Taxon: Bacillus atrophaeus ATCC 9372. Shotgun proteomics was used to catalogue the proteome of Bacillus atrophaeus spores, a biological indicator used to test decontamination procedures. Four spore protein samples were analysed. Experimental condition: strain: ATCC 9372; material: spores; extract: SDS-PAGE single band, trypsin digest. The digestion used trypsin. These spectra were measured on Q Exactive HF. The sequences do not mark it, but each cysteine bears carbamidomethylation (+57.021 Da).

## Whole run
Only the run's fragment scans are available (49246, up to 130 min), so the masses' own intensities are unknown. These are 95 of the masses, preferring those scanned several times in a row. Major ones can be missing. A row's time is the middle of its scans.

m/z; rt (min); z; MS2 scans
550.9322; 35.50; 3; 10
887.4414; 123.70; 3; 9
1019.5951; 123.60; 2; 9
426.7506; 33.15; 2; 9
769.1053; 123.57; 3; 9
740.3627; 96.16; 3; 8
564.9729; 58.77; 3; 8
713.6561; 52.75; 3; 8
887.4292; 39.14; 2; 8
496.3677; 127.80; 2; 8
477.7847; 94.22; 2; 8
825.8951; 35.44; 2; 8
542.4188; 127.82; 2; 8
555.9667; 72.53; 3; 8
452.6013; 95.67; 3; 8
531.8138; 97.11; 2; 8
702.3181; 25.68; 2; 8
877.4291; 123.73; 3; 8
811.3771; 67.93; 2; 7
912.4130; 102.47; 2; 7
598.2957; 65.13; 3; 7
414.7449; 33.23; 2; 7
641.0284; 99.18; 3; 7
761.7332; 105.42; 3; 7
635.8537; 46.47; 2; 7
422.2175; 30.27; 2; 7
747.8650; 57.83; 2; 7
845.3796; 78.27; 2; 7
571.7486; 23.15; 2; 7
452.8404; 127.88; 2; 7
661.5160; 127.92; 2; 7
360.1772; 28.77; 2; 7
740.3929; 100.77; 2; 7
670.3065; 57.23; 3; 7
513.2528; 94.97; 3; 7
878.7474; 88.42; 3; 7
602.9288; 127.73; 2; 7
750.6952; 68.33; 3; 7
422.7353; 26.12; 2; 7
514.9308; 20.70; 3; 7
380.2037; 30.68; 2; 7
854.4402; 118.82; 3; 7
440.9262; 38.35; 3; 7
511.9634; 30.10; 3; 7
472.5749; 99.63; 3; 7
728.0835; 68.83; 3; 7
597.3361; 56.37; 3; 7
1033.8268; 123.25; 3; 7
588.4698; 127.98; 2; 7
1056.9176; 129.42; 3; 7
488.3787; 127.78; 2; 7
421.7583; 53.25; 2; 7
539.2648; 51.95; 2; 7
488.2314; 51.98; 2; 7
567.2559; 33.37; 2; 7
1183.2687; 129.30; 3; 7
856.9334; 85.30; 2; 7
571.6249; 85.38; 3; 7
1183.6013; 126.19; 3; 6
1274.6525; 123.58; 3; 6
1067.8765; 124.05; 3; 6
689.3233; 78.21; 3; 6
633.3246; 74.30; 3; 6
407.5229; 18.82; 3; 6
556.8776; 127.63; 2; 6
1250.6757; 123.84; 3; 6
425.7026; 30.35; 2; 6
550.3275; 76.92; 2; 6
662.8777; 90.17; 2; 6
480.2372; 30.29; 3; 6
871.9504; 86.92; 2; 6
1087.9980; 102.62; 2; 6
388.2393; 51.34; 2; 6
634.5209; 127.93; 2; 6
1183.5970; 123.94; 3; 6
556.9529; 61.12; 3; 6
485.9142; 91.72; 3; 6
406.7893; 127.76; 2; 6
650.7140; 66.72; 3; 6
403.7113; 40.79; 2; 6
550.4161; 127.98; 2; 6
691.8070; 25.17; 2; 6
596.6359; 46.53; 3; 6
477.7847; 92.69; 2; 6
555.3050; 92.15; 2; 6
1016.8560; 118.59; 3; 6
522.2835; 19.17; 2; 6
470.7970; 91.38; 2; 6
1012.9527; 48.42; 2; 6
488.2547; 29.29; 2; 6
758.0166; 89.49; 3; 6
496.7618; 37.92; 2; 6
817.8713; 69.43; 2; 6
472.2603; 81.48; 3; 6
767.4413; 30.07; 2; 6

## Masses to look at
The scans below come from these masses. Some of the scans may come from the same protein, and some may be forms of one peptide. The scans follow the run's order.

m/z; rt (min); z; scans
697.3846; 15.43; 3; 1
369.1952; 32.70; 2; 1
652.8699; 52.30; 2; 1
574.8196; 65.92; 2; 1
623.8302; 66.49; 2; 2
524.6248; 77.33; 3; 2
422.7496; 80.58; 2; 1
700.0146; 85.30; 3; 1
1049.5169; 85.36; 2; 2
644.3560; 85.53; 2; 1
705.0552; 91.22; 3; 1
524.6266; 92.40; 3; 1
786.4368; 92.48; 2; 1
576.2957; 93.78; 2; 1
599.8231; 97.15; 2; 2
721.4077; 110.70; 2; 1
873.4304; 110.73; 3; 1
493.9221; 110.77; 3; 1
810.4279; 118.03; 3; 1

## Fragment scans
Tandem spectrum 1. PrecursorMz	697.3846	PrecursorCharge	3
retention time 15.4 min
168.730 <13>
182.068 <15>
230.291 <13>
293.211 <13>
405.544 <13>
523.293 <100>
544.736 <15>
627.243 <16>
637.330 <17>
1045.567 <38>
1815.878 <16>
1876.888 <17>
Match: no reliable match

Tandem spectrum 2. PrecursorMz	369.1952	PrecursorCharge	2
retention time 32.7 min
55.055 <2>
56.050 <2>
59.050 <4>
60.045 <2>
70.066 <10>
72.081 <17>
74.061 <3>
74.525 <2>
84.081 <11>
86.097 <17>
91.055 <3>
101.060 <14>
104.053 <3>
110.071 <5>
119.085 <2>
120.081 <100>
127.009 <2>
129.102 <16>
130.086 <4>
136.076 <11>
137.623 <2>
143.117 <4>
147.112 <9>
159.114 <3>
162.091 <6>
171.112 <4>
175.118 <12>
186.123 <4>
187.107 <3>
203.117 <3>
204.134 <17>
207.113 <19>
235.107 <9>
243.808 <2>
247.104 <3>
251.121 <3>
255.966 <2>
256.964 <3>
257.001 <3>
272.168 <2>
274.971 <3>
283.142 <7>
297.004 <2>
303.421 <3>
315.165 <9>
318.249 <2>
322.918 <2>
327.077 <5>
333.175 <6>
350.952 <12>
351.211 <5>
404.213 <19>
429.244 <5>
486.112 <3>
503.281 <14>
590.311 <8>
Match: FSVAEGK
Confidence: 0.99
What each peak is: 60.05 imm(S) | 72.08 imm(V) | 84.08 imm(K-NH3) | 120.08 imm(F) | 129.10 y1-H2O | 130.09 y1-NH3 | 143.12 int. VA-CO | 147.11 y1 | 171.11 int. VA | 186.12 y2-H2O | 187.11 y2-NH3 | 204.13 y2 | 207.11 a2 | 235.11 b2 | 315.17 y3-H2O | 333.18 y3 | 404.21 y4 | 503.28 y5 | 590.31 y6

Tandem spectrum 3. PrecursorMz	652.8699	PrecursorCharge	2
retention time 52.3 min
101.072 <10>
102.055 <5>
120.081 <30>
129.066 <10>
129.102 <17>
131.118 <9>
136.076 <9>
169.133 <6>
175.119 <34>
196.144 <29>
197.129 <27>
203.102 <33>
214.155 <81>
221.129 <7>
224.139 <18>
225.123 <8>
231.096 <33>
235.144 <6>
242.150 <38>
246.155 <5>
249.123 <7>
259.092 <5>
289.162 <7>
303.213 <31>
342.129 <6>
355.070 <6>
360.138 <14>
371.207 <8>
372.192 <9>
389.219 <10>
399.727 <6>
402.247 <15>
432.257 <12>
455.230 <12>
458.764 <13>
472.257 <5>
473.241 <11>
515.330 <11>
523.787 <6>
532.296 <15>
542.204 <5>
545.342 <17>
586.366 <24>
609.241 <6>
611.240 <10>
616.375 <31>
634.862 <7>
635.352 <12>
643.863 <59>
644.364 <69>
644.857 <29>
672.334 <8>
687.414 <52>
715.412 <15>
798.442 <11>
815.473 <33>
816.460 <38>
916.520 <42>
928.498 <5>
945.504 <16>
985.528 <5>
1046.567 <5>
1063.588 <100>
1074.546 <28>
Match: QIFTQAALEKR
Confidence: 0.99
What each peak is: 101.07 a1 | 102.06 imm(E) | 120.08 imm(F) | 175.12 y1 | 214.16 a2 | 221.13 int. FT-CO | 224.14 b2-H2O | 225.12 b2-NH3 | 242.15 b2 | 249.12 int. FT | 303.21 y2 | 371.21 b3-H2O | 372.19 b3-NH3 | 389.22 b3 | 399.73 y7-NH3²⁺ | 432.26 y3 | 458.76 y8²⁺ | 472.26 b4-H2O | 473.24 b4-NH3 | 523.79 y9-NH3²⁺ | 532.30 y9²⁺ | 545.34 y4 | 616.38 y5 | 643.86 precursor-H2O²⁺ | 644.36 precursor-H2O²⁺ M+1 | 672.33 b6-NH3 | 687.41 y6 | 798.44 y7-NH3 | 815.47 y7 | 916.52 y8 | 1046.57 y9-NH3 | 1063.59 y9
Looks chimeric with: TEEETEAIINR (2+, m/z 652.82): 231.10 b2 | 289.16 y2 | 360.14 b3 | 402.25 y3 | 515.33 y4 | 586.37 y5 | 715.41 y6 | 816.46 y7 | 945.50 y8 | 1074.55 y9

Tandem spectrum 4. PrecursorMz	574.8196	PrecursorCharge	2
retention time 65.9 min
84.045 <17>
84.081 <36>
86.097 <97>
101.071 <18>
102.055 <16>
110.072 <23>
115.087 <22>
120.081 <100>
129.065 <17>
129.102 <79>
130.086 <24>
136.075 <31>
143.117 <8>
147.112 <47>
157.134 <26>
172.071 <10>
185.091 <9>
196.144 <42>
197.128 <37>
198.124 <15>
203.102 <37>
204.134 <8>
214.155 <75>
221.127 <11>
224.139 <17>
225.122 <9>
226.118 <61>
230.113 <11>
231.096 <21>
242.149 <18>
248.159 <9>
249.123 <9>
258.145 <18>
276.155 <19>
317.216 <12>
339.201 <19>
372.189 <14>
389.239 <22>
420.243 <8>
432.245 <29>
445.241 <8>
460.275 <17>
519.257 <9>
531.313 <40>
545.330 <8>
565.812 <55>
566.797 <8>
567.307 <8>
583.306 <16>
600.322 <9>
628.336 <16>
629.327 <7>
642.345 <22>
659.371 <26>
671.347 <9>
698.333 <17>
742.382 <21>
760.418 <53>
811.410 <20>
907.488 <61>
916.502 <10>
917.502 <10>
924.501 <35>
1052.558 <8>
Compared with scan 3, the neutral mass is about 156.10 Da lighter. The peaks in common include that scan's b2. Shifted by that mass: scan 3's y2 to 147.11 (y1 here), y3 to 276.16 (y2 here), y4 to 389.24 (y3 here), y5 to 460.28 (y4 here), y6 to 531.31 (y5 here).
Match: QIFTQAALEK
Confidence: 0.99
What each peak is: 84.05 imm(E-H2O) | 84.08 imm(K-NH3) | 86.10 imm(L/I) | 101.07 a1 | 102.06 imm(E) | 120.08 imm(F) | 129.10 y1-H2O | 130.09 y1-NH3 | 147.11 y1 | 214.16 a2 | 221.13 int. FT-CO | 224.14 b2-H2O | 225.12 b2-NH3 | 230.11 int. TQ | 242.15 b2 | 249.12 int. FT | 258.15 y2-H2O | 276.16 y2 | 372.19 b3-NH3 | 389.24 y3 | 445.24 y8-H2O²⁺ | 460.28 y4 | 531.31 y5 | 565.81 precursor-H2O²⁺ | 642.35 y6-NH3 | 659.37 y6 | 671.35 b6-H2O | 742.38 b7-H2O | 760.42 y7 | 907.49 y8

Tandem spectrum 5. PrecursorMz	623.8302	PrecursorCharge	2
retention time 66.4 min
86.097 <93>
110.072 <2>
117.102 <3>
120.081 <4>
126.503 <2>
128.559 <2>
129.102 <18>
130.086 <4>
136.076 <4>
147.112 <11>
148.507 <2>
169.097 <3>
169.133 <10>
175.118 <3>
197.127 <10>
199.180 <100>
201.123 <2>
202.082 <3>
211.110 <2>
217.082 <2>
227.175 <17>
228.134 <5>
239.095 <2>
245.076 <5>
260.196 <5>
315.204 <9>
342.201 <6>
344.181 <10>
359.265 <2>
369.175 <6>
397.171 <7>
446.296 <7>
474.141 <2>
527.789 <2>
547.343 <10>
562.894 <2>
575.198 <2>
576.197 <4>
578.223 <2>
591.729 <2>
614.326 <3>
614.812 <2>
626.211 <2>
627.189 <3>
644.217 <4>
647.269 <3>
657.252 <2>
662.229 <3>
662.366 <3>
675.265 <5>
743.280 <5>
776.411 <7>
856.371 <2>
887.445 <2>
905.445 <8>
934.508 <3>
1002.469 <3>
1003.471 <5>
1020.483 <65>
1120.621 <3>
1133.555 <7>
Match: LIDENDTSVLK
Confidence: 0.99
What each peak is: 86.10 imm(L/I) | 129.10 y1-H2O | 130.09 y1-NH3 | 147.11 y1 | 199.18 a2 | 217.08 int. DT | 227.18 b2 | 245.08 int. DE | 260.20 y2 | 342.20 b3 | 359.27 y3 | 446.30 y4 | 547.34 y5 | 662.37 y6 | 776.41 y7 | 887.45 y8-H2O | 905.45 y8 | 1002.47 y9-H2O | 1020.48 y9 | 1133.56 y10

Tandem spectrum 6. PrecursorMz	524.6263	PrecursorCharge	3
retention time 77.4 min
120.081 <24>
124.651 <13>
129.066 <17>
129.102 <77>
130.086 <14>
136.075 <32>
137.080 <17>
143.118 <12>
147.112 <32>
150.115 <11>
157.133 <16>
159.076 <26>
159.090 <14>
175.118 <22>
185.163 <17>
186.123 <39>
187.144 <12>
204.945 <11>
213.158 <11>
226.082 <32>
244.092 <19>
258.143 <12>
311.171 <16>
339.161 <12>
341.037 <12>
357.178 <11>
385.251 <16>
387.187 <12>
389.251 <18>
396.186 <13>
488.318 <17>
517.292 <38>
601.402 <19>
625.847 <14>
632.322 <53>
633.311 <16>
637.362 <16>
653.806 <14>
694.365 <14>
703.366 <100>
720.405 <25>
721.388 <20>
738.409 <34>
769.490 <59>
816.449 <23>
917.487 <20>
Match: ENIGKLTIADLQEK
Confidence: 0.99
What each peak is: 129.10 y1-H2O | 130.09 y1-NH3 | 147.11 y1 | 186.12 int. GK | 226.08 b2-H2O | 244.09 b2 | 258.14 y2-H2O | 339.16 b3-H2O | 357.18 b3 | 387.19 y3-NH3 | 396.19 b4-H2O | 517.29 y4 | 632.32 y5 | 637.36 b6-H2O | 703.37 y6 | 738.41 b7-H2O | 816.45 y7 | 917.49 y8

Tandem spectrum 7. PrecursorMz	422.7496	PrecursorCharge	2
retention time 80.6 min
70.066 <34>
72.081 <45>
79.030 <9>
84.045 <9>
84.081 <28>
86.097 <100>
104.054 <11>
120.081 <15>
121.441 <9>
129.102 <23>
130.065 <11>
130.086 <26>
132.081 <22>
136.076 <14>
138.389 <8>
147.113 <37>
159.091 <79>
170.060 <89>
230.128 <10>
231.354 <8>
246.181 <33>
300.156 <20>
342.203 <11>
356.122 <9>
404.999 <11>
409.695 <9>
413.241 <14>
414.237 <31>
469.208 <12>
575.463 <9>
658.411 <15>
Match: LADLWVK
Confidence: 0.75
Close rivals: IADLWVK 0.20
The sequence fits with Ile and with Leu.
What each peak is under the best match: 72.08 imm(V) | 84.08 imm(K-NH3) | 86.10 imm(L/I) | 129.10 y1-H2O | 130.09 y1-NH3 | 147.11 y1 | 159.09 imm(W) | 246.18 y2 | 300.16 b3 | 413.24 b4 | 414.24 precursor-NH3²⁺

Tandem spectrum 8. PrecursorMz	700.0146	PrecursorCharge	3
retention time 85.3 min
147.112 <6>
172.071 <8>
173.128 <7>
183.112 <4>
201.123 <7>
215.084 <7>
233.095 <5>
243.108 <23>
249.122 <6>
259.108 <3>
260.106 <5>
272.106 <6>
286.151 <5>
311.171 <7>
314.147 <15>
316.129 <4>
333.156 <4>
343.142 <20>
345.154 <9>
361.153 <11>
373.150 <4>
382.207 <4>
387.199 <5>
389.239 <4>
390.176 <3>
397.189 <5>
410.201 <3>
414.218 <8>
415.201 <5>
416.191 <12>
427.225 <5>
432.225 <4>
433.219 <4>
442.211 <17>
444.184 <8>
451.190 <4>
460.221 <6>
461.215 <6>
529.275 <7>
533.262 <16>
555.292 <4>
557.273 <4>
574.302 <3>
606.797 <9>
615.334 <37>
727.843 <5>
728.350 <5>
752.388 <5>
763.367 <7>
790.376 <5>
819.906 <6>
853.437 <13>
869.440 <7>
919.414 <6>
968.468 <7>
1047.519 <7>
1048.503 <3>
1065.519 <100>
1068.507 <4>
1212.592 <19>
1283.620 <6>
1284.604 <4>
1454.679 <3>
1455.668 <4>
Match: AGMTVIAGNAFPDTHPEIEK
Confidence: 0.99
What each peak is: 147.11 y1 | 172.07 int. GN | 173.13 int. TV-CO | 183.11 int. TV-H2O | 201.12 int. TV | 215.08 int. MT-H2O | 233.10 int. MT | 243.11 int. AGN | 260.11 b3 | 314.15 int. AGNA | 333.16 a4 | 343.14 b4-H2O | 361.15 b4 | 389.24 y3 | 390.18 int. GNAF | 427.23 y7²⁺ | 432.23 a5 | 442.21 b5-H2O | 451.19 int. PDTH | 460.22 b5 | 533.26 y9²⁺ | 555.29 b6-H2O | 606.80 y10²⁺ | 615.33 y5 | 727.84 y13²⁺ | 728.35 y13²⁺ M+1 | 752.39 y6 | 763.37 y14²⁺ | 819.91 y15²⁺ | 853.44 y7 | 869.44 y16²⁺ | 968.47 y8 | 1047.52 y9-H2O | 1048.50 y9-NH3 | 1065.52 y9 | 1212.59 y10 | 1283.62 y11 | 1454.68 y13

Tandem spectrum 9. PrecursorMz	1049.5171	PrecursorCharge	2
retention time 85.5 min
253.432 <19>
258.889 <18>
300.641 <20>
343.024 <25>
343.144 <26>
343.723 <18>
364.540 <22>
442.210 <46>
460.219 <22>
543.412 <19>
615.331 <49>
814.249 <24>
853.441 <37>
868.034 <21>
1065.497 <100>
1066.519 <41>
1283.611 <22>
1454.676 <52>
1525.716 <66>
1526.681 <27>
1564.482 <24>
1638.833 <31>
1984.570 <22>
The same neutral mass as scan 8, in a different charge state and at about the same time. Shared peaks include that scan's b5, y5, y7, y9, y11 and y13.
Match: AGMTVIAGNAFPDTHPEIEK
Confidence: 0.90
What each peak is: 343.14 b4-H2O | 442.21 b5-H2O | 460.22 b5 | 615.33 y5 | 853.44 y7 | 1065.50 y9 | 1283.61 y11 | 1454.68 y13 | 1525.72 y14

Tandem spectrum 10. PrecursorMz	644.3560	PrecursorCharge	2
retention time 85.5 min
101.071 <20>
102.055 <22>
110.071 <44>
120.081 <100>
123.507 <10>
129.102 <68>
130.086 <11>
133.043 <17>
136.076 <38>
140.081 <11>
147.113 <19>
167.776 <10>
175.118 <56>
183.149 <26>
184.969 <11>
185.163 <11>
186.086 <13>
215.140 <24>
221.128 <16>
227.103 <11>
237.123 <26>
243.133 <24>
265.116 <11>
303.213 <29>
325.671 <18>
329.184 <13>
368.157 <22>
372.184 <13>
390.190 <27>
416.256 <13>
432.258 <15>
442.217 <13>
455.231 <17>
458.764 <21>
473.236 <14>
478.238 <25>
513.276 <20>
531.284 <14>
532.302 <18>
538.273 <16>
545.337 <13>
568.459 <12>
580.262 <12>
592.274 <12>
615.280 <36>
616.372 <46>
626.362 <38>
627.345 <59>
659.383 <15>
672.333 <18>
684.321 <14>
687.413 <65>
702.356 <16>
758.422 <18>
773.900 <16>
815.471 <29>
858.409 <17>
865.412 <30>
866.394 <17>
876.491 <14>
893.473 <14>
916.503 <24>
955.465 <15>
Relative to scan 3, the neutral mass is about 17.03 Da lighter. Recurring here: that scan's y3, y4, y5, y6, y7, y8, y8²⁺ and y9²⁺. Moved by the same mass: scan 3's b3 to 372.18.
Match: [Gln->pyro-Glu]-QIFTQAALEKR
Confidence: 0.99
What each peak is: 101.07 imm(Q) | 102.06 imm(E) | 120.08 imm(F) | 175.12 y1 | 303.21 y2 | 372.18 b3 | 432.26 y3 | 455.23 b4-H2O | 458.76 y8²⁺ | 473.24 b4 | 532.30 y9²⁺ | 545.34 y4 | 616.37 y5 | 672.33 b6 | 687.41 y6 | 815.47 y7 | 916.50 y8

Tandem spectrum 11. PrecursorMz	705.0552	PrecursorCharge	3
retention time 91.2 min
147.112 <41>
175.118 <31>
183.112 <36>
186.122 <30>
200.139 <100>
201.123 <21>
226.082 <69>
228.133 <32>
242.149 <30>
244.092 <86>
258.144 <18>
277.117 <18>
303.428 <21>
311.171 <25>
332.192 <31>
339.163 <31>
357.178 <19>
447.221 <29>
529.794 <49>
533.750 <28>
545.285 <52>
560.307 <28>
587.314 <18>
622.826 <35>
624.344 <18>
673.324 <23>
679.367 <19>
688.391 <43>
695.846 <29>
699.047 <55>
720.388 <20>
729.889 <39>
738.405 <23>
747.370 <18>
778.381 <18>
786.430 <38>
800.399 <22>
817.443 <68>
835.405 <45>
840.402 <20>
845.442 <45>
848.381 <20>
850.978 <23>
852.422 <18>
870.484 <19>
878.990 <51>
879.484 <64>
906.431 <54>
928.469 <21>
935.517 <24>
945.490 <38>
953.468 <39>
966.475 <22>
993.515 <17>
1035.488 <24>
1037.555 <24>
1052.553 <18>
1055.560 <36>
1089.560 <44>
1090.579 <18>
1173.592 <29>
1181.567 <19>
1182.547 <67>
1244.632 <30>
Relative to scan 6, the neutral mass is about 541.29 Da heavier. Recurring here: scan 6's b2, b3 and y1. Shifted by that mass: that scan's y5 to 1173.59 (y10 here), y6 to 1244.63 (y11 here).
Match: ENIGKLTIADLQEKIDNAK
Confidence: 0.99
What each peak is: 147.11 y1 | 186.12 int. GK | 200.14 y2-H2O | 201.12 y2-NH3 | 226.08 b2-H2O | 228.13 int. NI | 242.15 int. LQ | 244.09 b2 | 258.14 int. EK | 332.19 y3 | 339.16 b3-H2O | 357.18 b3 | 447.22 y4 | 529.79 y9²⁺ | 560.31 y5 | 587.31 y10²⁺ | 622.83 y11²⁺ | 679.37 y12²⁺ | 688.39 y6 | 699.05 precursor-H2O³⁺ | 729.89 y13²⁺ | 738.41 b7-H2O | 786.43 y14²⁺ | 800.40 y7-NH3 | 817.44 y7 | 870.48 y16-NH3²⁺ | 878.99 y16²⁺ | 879.48 y16²⁺ M+1 | 928.47 y8-NH3 | 945.49 y8 | 1037.56 b10-H2O | 1055.56 b10 | 1173.59 y10 | 1244.63 y11

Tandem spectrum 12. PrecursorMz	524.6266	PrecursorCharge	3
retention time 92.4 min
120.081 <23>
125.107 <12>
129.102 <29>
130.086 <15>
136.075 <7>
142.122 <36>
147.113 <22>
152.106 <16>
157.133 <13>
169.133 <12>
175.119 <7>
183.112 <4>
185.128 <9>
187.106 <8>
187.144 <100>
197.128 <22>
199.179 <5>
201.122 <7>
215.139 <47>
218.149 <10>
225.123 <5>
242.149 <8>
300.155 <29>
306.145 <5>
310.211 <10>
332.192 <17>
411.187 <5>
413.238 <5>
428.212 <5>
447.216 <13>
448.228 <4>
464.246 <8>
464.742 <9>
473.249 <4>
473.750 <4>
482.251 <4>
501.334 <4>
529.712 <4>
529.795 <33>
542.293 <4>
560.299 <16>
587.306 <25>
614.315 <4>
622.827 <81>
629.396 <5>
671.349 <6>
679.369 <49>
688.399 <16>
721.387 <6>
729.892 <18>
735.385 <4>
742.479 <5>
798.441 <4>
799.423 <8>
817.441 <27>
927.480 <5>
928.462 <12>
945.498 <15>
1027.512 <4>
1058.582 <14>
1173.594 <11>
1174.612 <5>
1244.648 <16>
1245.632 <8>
Relative to scan 11, this peptide measures about 541.29 Da lighter. Shared peaks include scan 11's y7, y8, y9²⁺, y10²⁺, y11, y11²⁺, y12²⁺ and y13²⁺.
Match: LTIADLQEKIDNAK
Confidence: 0.99
What each peak is: 129.10 y1-H2O | 130.09 y1-NH3 | 147.11 y1 | 157.13 int. IA-CO | 185.13 int. IA | 187.14 a2 | 197.13 b2-H2O | 201.12 y2-NH3 | 215.14 b2 | 218.15 y2 | 242.15 int. LQ | 300.16 int. IAD | 310.21 b3-H2O | 332.19 y3 | 413.24 int. IADL | 428.21 int. ADLQ | 447.22 y4 | 464.25 y8-H2O²⁺ | 464.74 y8-NH3²⁺ | 473.25 y8²⁺ | 473.75 y8²⁺ M+1 | 529.80 y9²⁺ | 542.29 y5-H2O | 560.30 y5 | 587.31 y10²⁺ | 614.32 y11-NH3²⁺ | 622.83 y11²⁺ | 679.37 y12²⁺ | 688.40 y6 | 729.89 y13²⁺ | 799.42 y7-H2O | 817.44 y7 | 927.48 y8-H2O | 945.50 y8 | 1058.58 y9 | 1244.65 y11

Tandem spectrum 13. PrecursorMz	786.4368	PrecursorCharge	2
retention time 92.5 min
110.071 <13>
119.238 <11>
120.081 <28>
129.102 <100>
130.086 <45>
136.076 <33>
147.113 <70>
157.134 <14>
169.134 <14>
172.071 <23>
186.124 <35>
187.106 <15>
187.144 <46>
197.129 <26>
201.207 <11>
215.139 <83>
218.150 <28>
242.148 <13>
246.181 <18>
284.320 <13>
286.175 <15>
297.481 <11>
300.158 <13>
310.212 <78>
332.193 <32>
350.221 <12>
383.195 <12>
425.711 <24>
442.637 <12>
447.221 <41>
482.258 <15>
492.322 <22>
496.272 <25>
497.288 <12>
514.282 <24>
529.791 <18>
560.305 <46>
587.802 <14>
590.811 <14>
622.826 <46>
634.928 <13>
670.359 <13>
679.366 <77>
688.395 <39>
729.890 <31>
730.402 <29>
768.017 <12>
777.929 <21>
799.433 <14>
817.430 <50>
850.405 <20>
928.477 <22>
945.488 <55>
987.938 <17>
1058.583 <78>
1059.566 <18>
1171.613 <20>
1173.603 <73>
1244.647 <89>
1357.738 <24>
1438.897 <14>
The same neutral mass as scan 12, in a different charge state and at about the same time. Recurring here: scan 12's y7, y8, y9, y9²⁺, y11, y11²⁺, y12²⁺ and y13²⁺.
Match: LTIADLQEKIDNAK
Confidence: 0.99
What each peak is: 129.10 y1-H2O | 130.09 y1-NH3 | 147.11 y1 | 187.14 a2 | 197.13 b2-H2O | 215.14 b2 | 218.15 y2 | 242.15 int. LQ | 286.18 int. TIA | 310.21 b3-H2O | 332.19 y3 | 447.22 y4 | 496.27 b5-H2O | 514.28 b5 | 529.79 y9²⁺ | 560.31 y5 | 622.83 y11²⁺ | 670.36 y12-H2O²⁺ | 679.37 y12²⁺ | 688.40 y6 | 729.89 y13²⁺ | 777.93 precursor-NH3²⁺ | 799.43 y7-H2O | 817.43 y7 | 928.48 y8-NH3 | 945.49 y8 | 1058.58 y9 | 1173.60 y10 | 1244.65 y11 | 1357.74 y12

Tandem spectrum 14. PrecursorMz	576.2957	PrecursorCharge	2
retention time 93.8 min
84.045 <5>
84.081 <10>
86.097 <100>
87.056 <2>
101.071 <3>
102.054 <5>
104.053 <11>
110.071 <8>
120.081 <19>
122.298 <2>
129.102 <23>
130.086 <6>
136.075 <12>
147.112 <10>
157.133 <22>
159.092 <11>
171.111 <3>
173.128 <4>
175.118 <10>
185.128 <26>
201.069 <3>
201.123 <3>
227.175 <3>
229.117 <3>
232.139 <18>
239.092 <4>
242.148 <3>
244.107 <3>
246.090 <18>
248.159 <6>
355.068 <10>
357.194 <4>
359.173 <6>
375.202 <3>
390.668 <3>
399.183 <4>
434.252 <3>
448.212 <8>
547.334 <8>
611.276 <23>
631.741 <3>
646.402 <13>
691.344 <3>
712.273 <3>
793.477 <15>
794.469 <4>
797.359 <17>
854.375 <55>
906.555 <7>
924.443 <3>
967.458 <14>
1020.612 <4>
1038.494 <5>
Match: LAIGWYTDGR
Confidence: 0.99
What each peak is: 86.10 imm(L/I) | 136.08 imm(Y) | 157.13 a2 | 159.09 imm(W) | 171.11 int. IG | 175.12 y1 | 185.13 b2 | 232.14 y2 | 242.15 int. AIG | 244.11 int. GW | 390.67 y6-NH3²⁺ | 399.18 y6²⁺ | 448.21 y4 | 611.28 y5 | 797.36 y6 | 854.38 y7 | 967.46 y8 | 1038.49 y9

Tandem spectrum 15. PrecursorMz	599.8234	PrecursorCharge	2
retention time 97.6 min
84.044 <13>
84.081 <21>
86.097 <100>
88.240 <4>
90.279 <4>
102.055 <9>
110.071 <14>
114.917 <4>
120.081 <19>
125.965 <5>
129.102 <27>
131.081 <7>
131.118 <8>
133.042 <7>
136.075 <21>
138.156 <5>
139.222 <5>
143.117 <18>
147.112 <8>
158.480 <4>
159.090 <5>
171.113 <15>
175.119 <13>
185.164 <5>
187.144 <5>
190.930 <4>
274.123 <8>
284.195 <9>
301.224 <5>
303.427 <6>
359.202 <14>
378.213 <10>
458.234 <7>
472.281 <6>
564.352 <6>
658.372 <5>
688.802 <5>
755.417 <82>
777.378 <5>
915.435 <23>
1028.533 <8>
Match: GIICPWISPR
Confidence: 0.99
What each peak is: 86.10 imm(L/I) | 133.04 imm(C(cam)) | 143.12 a2 | 159.09 imm(W) | 171.11 b2 | 175.12 y1 | 274.12 int. IC | 284.20 b3 | 359.20 y3 | 378.21 y6²⁺ | 458.23 y7²⁺ | 472.28 y4 | 658.37 y5 | 755.42 y6 | 915.44 y7 | 1028.53 y8

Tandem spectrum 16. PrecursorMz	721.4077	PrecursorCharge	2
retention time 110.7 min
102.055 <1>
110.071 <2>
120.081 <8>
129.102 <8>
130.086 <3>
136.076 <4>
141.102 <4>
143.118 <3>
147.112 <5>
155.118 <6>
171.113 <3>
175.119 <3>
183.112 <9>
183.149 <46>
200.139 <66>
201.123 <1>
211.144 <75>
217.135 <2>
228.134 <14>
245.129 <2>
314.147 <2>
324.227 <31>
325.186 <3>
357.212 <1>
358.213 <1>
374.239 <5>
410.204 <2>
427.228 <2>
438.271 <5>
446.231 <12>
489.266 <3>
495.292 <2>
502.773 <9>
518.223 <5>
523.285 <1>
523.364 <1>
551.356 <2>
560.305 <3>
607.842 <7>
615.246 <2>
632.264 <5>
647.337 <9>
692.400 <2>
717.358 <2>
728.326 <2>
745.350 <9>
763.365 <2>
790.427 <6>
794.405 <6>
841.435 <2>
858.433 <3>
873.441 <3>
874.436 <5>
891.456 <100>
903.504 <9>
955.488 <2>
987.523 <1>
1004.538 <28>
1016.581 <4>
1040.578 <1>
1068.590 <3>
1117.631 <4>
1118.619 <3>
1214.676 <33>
Match: NIPILPFSADNIK
Confidence: 0.99
What each peak is: 120.08 imm(F) | 129.10 y1-H2O | 130.09 y1-NH3 | 147.11 y1 | 183.15 int. IP-CO | 200.14 a2 | 211.14 int. IP | 217.14 int. PF-CO | 228.13 b2 | 245.13 int. PF | 324.23 int. IPI | 325.19 b3 | 357.21 y3-NH3 | 358.21 int. LPF | 374.24 y3 | 438.27 b4 | 446.23 y8²⁺ | 489.27 y4 | 502.77 y9²⁺ | 518.22 int. PFSAD | 551.36 b5 | 560.31 y5 | 607.84 y11²⁺ | 632.26 int. PFSADN | 647.34 y6 | 794.41 y7 | 873.44 y8-H2O | 874.44 y8-NH3 | 891.46 y8 | 987.52 y9-NH3 | 1004.54 y9 | 1117.63 y10 | 1214.68 y11

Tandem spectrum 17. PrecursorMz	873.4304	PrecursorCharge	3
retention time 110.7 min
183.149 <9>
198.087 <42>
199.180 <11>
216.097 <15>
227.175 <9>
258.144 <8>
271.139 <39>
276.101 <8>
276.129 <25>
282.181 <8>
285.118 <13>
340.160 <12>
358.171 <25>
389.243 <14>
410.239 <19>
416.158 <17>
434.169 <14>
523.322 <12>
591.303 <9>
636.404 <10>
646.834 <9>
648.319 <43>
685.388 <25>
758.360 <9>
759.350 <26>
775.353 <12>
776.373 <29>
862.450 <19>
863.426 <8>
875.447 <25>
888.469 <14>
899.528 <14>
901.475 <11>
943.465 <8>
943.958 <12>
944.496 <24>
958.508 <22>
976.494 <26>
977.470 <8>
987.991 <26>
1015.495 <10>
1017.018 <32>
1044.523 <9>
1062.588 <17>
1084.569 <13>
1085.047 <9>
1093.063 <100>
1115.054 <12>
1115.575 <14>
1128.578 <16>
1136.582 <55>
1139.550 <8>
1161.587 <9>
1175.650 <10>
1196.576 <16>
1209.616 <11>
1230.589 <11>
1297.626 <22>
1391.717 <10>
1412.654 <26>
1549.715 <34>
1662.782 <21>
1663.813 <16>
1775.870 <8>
Match: GTGMSPLAQILHDTGYTVQGSDIEK
Confidence: 0.99
What each peak is: 198.09 b3-H2O | 199.18 int. IL-CO | 216.10 b3 | 227.18 int. IL | 258.14 y2-H2O | 276.10 int. GMS | 282.18 int. PLA | 389.24 y3 | 410.24 int. PLAQ | 416.16 b5-H2O | 434.17 b5 | 523.32 int. PLAQI | 591.30 y5 | 636.40 int. PLAQIL | 648.32 y6 | 758.36 y7-H2O | 759.35 y7-NH3 | 775.35 y14²⁺ | 776.37 y7 | 863.43 b17-H2O²⁺ | 875.45 y8 | 943.47 y17-H2O²⁺ | 943.96 y17-NH3²⁺ | 976.49 y9 | 977.47 b19-NH3²⁺ | 987.99 y18²⁺ | 1044.52 y19²⁺ | 1093.06 y20²⁺ | 1136.58 y21²⁺ | 1139.55 y10 | 1196.58 y11 | 1230.59 y23²⁺ | 1297.63 y12 | 1412.65 y13 | 1549.72 y14 | 1662.78 y15 | 1775.87 y16

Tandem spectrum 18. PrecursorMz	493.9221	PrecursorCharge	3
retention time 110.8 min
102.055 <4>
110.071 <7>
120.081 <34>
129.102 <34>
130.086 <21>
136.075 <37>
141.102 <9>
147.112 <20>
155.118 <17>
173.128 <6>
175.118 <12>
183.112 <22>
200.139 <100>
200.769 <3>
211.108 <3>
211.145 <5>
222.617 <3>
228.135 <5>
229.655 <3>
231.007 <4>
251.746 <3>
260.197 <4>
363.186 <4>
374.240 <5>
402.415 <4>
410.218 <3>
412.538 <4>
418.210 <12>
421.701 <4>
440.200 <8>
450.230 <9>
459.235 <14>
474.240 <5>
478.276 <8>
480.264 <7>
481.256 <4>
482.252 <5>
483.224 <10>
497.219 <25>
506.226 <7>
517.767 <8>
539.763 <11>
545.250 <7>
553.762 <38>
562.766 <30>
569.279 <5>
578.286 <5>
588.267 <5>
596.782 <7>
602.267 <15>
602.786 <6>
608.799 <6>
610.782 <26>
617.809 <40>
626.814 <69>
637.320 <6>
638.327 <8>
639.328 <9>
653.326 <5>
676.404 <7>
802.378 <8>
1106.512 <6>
Match: NIPILPFSADNIK plus a calcium ion in place of two protons (+37.947 Da), site not determined
Confidence: 0.40
What each peak is: 120.08 imm(F) | 129.10 y1-H2O | 130.09 y1-NH3 | 147.11 y1 | 200.14 a2 | 211.11 b2-NH3 | 228.14 b2 | 260.20 y2 | 374.24 y3 | 418.21 y11³⁺ | 569.28 y10-H2O²⁺ | 578.29 y10²⁺ | 617.81 y11-H2O²⁺ | 626.81 y11²⁺ | 1106.51 b10

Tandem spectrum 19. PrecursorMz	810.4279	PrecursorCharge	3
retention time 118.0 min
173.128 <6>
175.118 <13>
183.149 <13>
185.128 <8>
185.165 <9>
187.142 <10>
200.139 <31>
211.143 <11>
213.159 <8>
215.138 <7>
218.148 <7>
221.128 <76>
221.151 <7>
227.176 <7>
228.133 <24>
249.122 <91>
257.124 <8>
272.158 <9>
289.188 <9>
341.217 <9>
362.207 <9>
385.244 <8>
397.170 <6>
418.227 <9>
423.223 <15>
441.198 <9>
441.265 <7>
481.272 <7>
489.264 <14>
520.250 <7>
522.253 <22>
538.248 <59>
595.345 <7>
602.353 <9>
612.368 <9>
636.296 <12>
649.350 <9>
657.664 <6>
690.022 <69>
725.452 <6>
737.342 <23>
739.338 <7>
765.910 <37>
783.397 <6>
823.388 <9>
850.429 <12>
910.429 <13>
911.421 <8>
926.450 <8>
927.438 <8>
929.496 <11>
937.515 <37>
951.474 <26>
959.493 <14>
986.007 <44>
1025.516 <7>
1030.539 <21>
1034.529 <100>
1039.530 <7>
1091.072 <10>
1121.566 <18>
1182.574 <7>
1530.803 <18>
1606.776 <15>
Match: TFLPPLDDPFQKADELIAEAAK
Confidence: 0.99
What each peak is: 183.15 int. LP-CO | 185.13 int. IA | 200.14 y2-H2O | 211.14 int. LP | 218.15 y2 | 221.13 a2 | 227.18 int. LI | 249.12 b2 | 272.16 y3-NH3 | 289.19 y3 | 362.21 b3 | 418.23 y4 | 423.22 int. PPLD | 441.20 int. PLDD | 489.26 y5 | 538.25 int. PPLDD | 602.35 y6 | 690.02 y19³⁺ | 765.91 y14²⁺ | 959.49 y9 | 986.01 y18²⁺ | 1025.52 y19-H2O²⁺ | 1030.54 y10 | 1034.53 y19²⁺ | 1091.07 y20²⁺ | 1530.80 y14

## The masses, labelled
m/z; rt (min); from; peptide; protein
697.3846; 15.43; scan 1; no label; -
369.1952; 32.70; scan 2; FSVAEGK; YmdB (A0ABM5LWH5)
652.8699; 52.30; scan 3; QIFTQAALEKR; murC
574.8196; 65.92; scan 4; QIFTQAALEK; murC
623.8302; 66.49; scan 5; LIDENDTSVLK; murC
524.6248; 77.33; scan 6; ENIGKLTIADLQEK; murC
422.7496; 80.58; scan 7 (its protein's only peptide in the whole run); LADLWVK (I or L uncertain); Polyketide synthase of type I (A0ABM5LWG1) (rests on one peptide)
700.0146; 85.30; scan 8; AGMTVIAGNAFPDTHPEIEK; murC
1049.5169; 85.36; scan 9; AGMTVIAGNAFPDTHPEIEK; murC
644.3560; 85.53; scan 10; [Gln->pyro-Glu]-QIFTQAALEKR; murC
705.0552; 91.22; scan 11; ENIGKLTIADLQEKIDNAK; murC
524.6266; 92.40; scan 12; LTIADLQEKIDNAK; murC
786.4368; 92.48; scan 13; LTIADLQEKIDNAK; murC
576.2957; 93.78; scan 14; LAIGWYTDGR; YmdB (A0ABM5LWH5)
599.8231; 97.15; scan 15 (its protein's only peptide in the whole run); GIICPWISPR; FAD dependent oxidoreductase (A0ABM5LUB5) (rests on one peptide)
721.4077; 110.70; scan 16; NIPILPFSADNIK; murC
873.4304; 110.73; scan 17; GTGMSPLAQILHDTGYTVQGSDIEK; murC
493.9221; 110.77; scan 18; NIPILPFSADNIK plus a calcium ion in place of two protons (+37.947 Da), site not determined (only a guess); murC, if the peptide is right
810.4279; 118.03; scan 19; TFLPPLDDPFQKADELIAEAAK; YmdB (A0ABM5LWH5)

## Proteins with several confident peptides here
- Scans 2, 14 and 19: 3 peptides of YmdB (BATR1942_06285, A0ABM5LWH5). These scans cover residues 119-140, 158-167 and 225-231 of its 264 residues.
- Scans 3, 4, 5, 6, 8, 9, 10, 11, 12, 13, 16 and 17: 9 peptides of UDP-N-acetylmuramate--L-alanine ligase (murC, A0ABM5LZY5). These scans cover residues 11-79 and 376-405 of its 432 residues. Scan 18 may belong here too.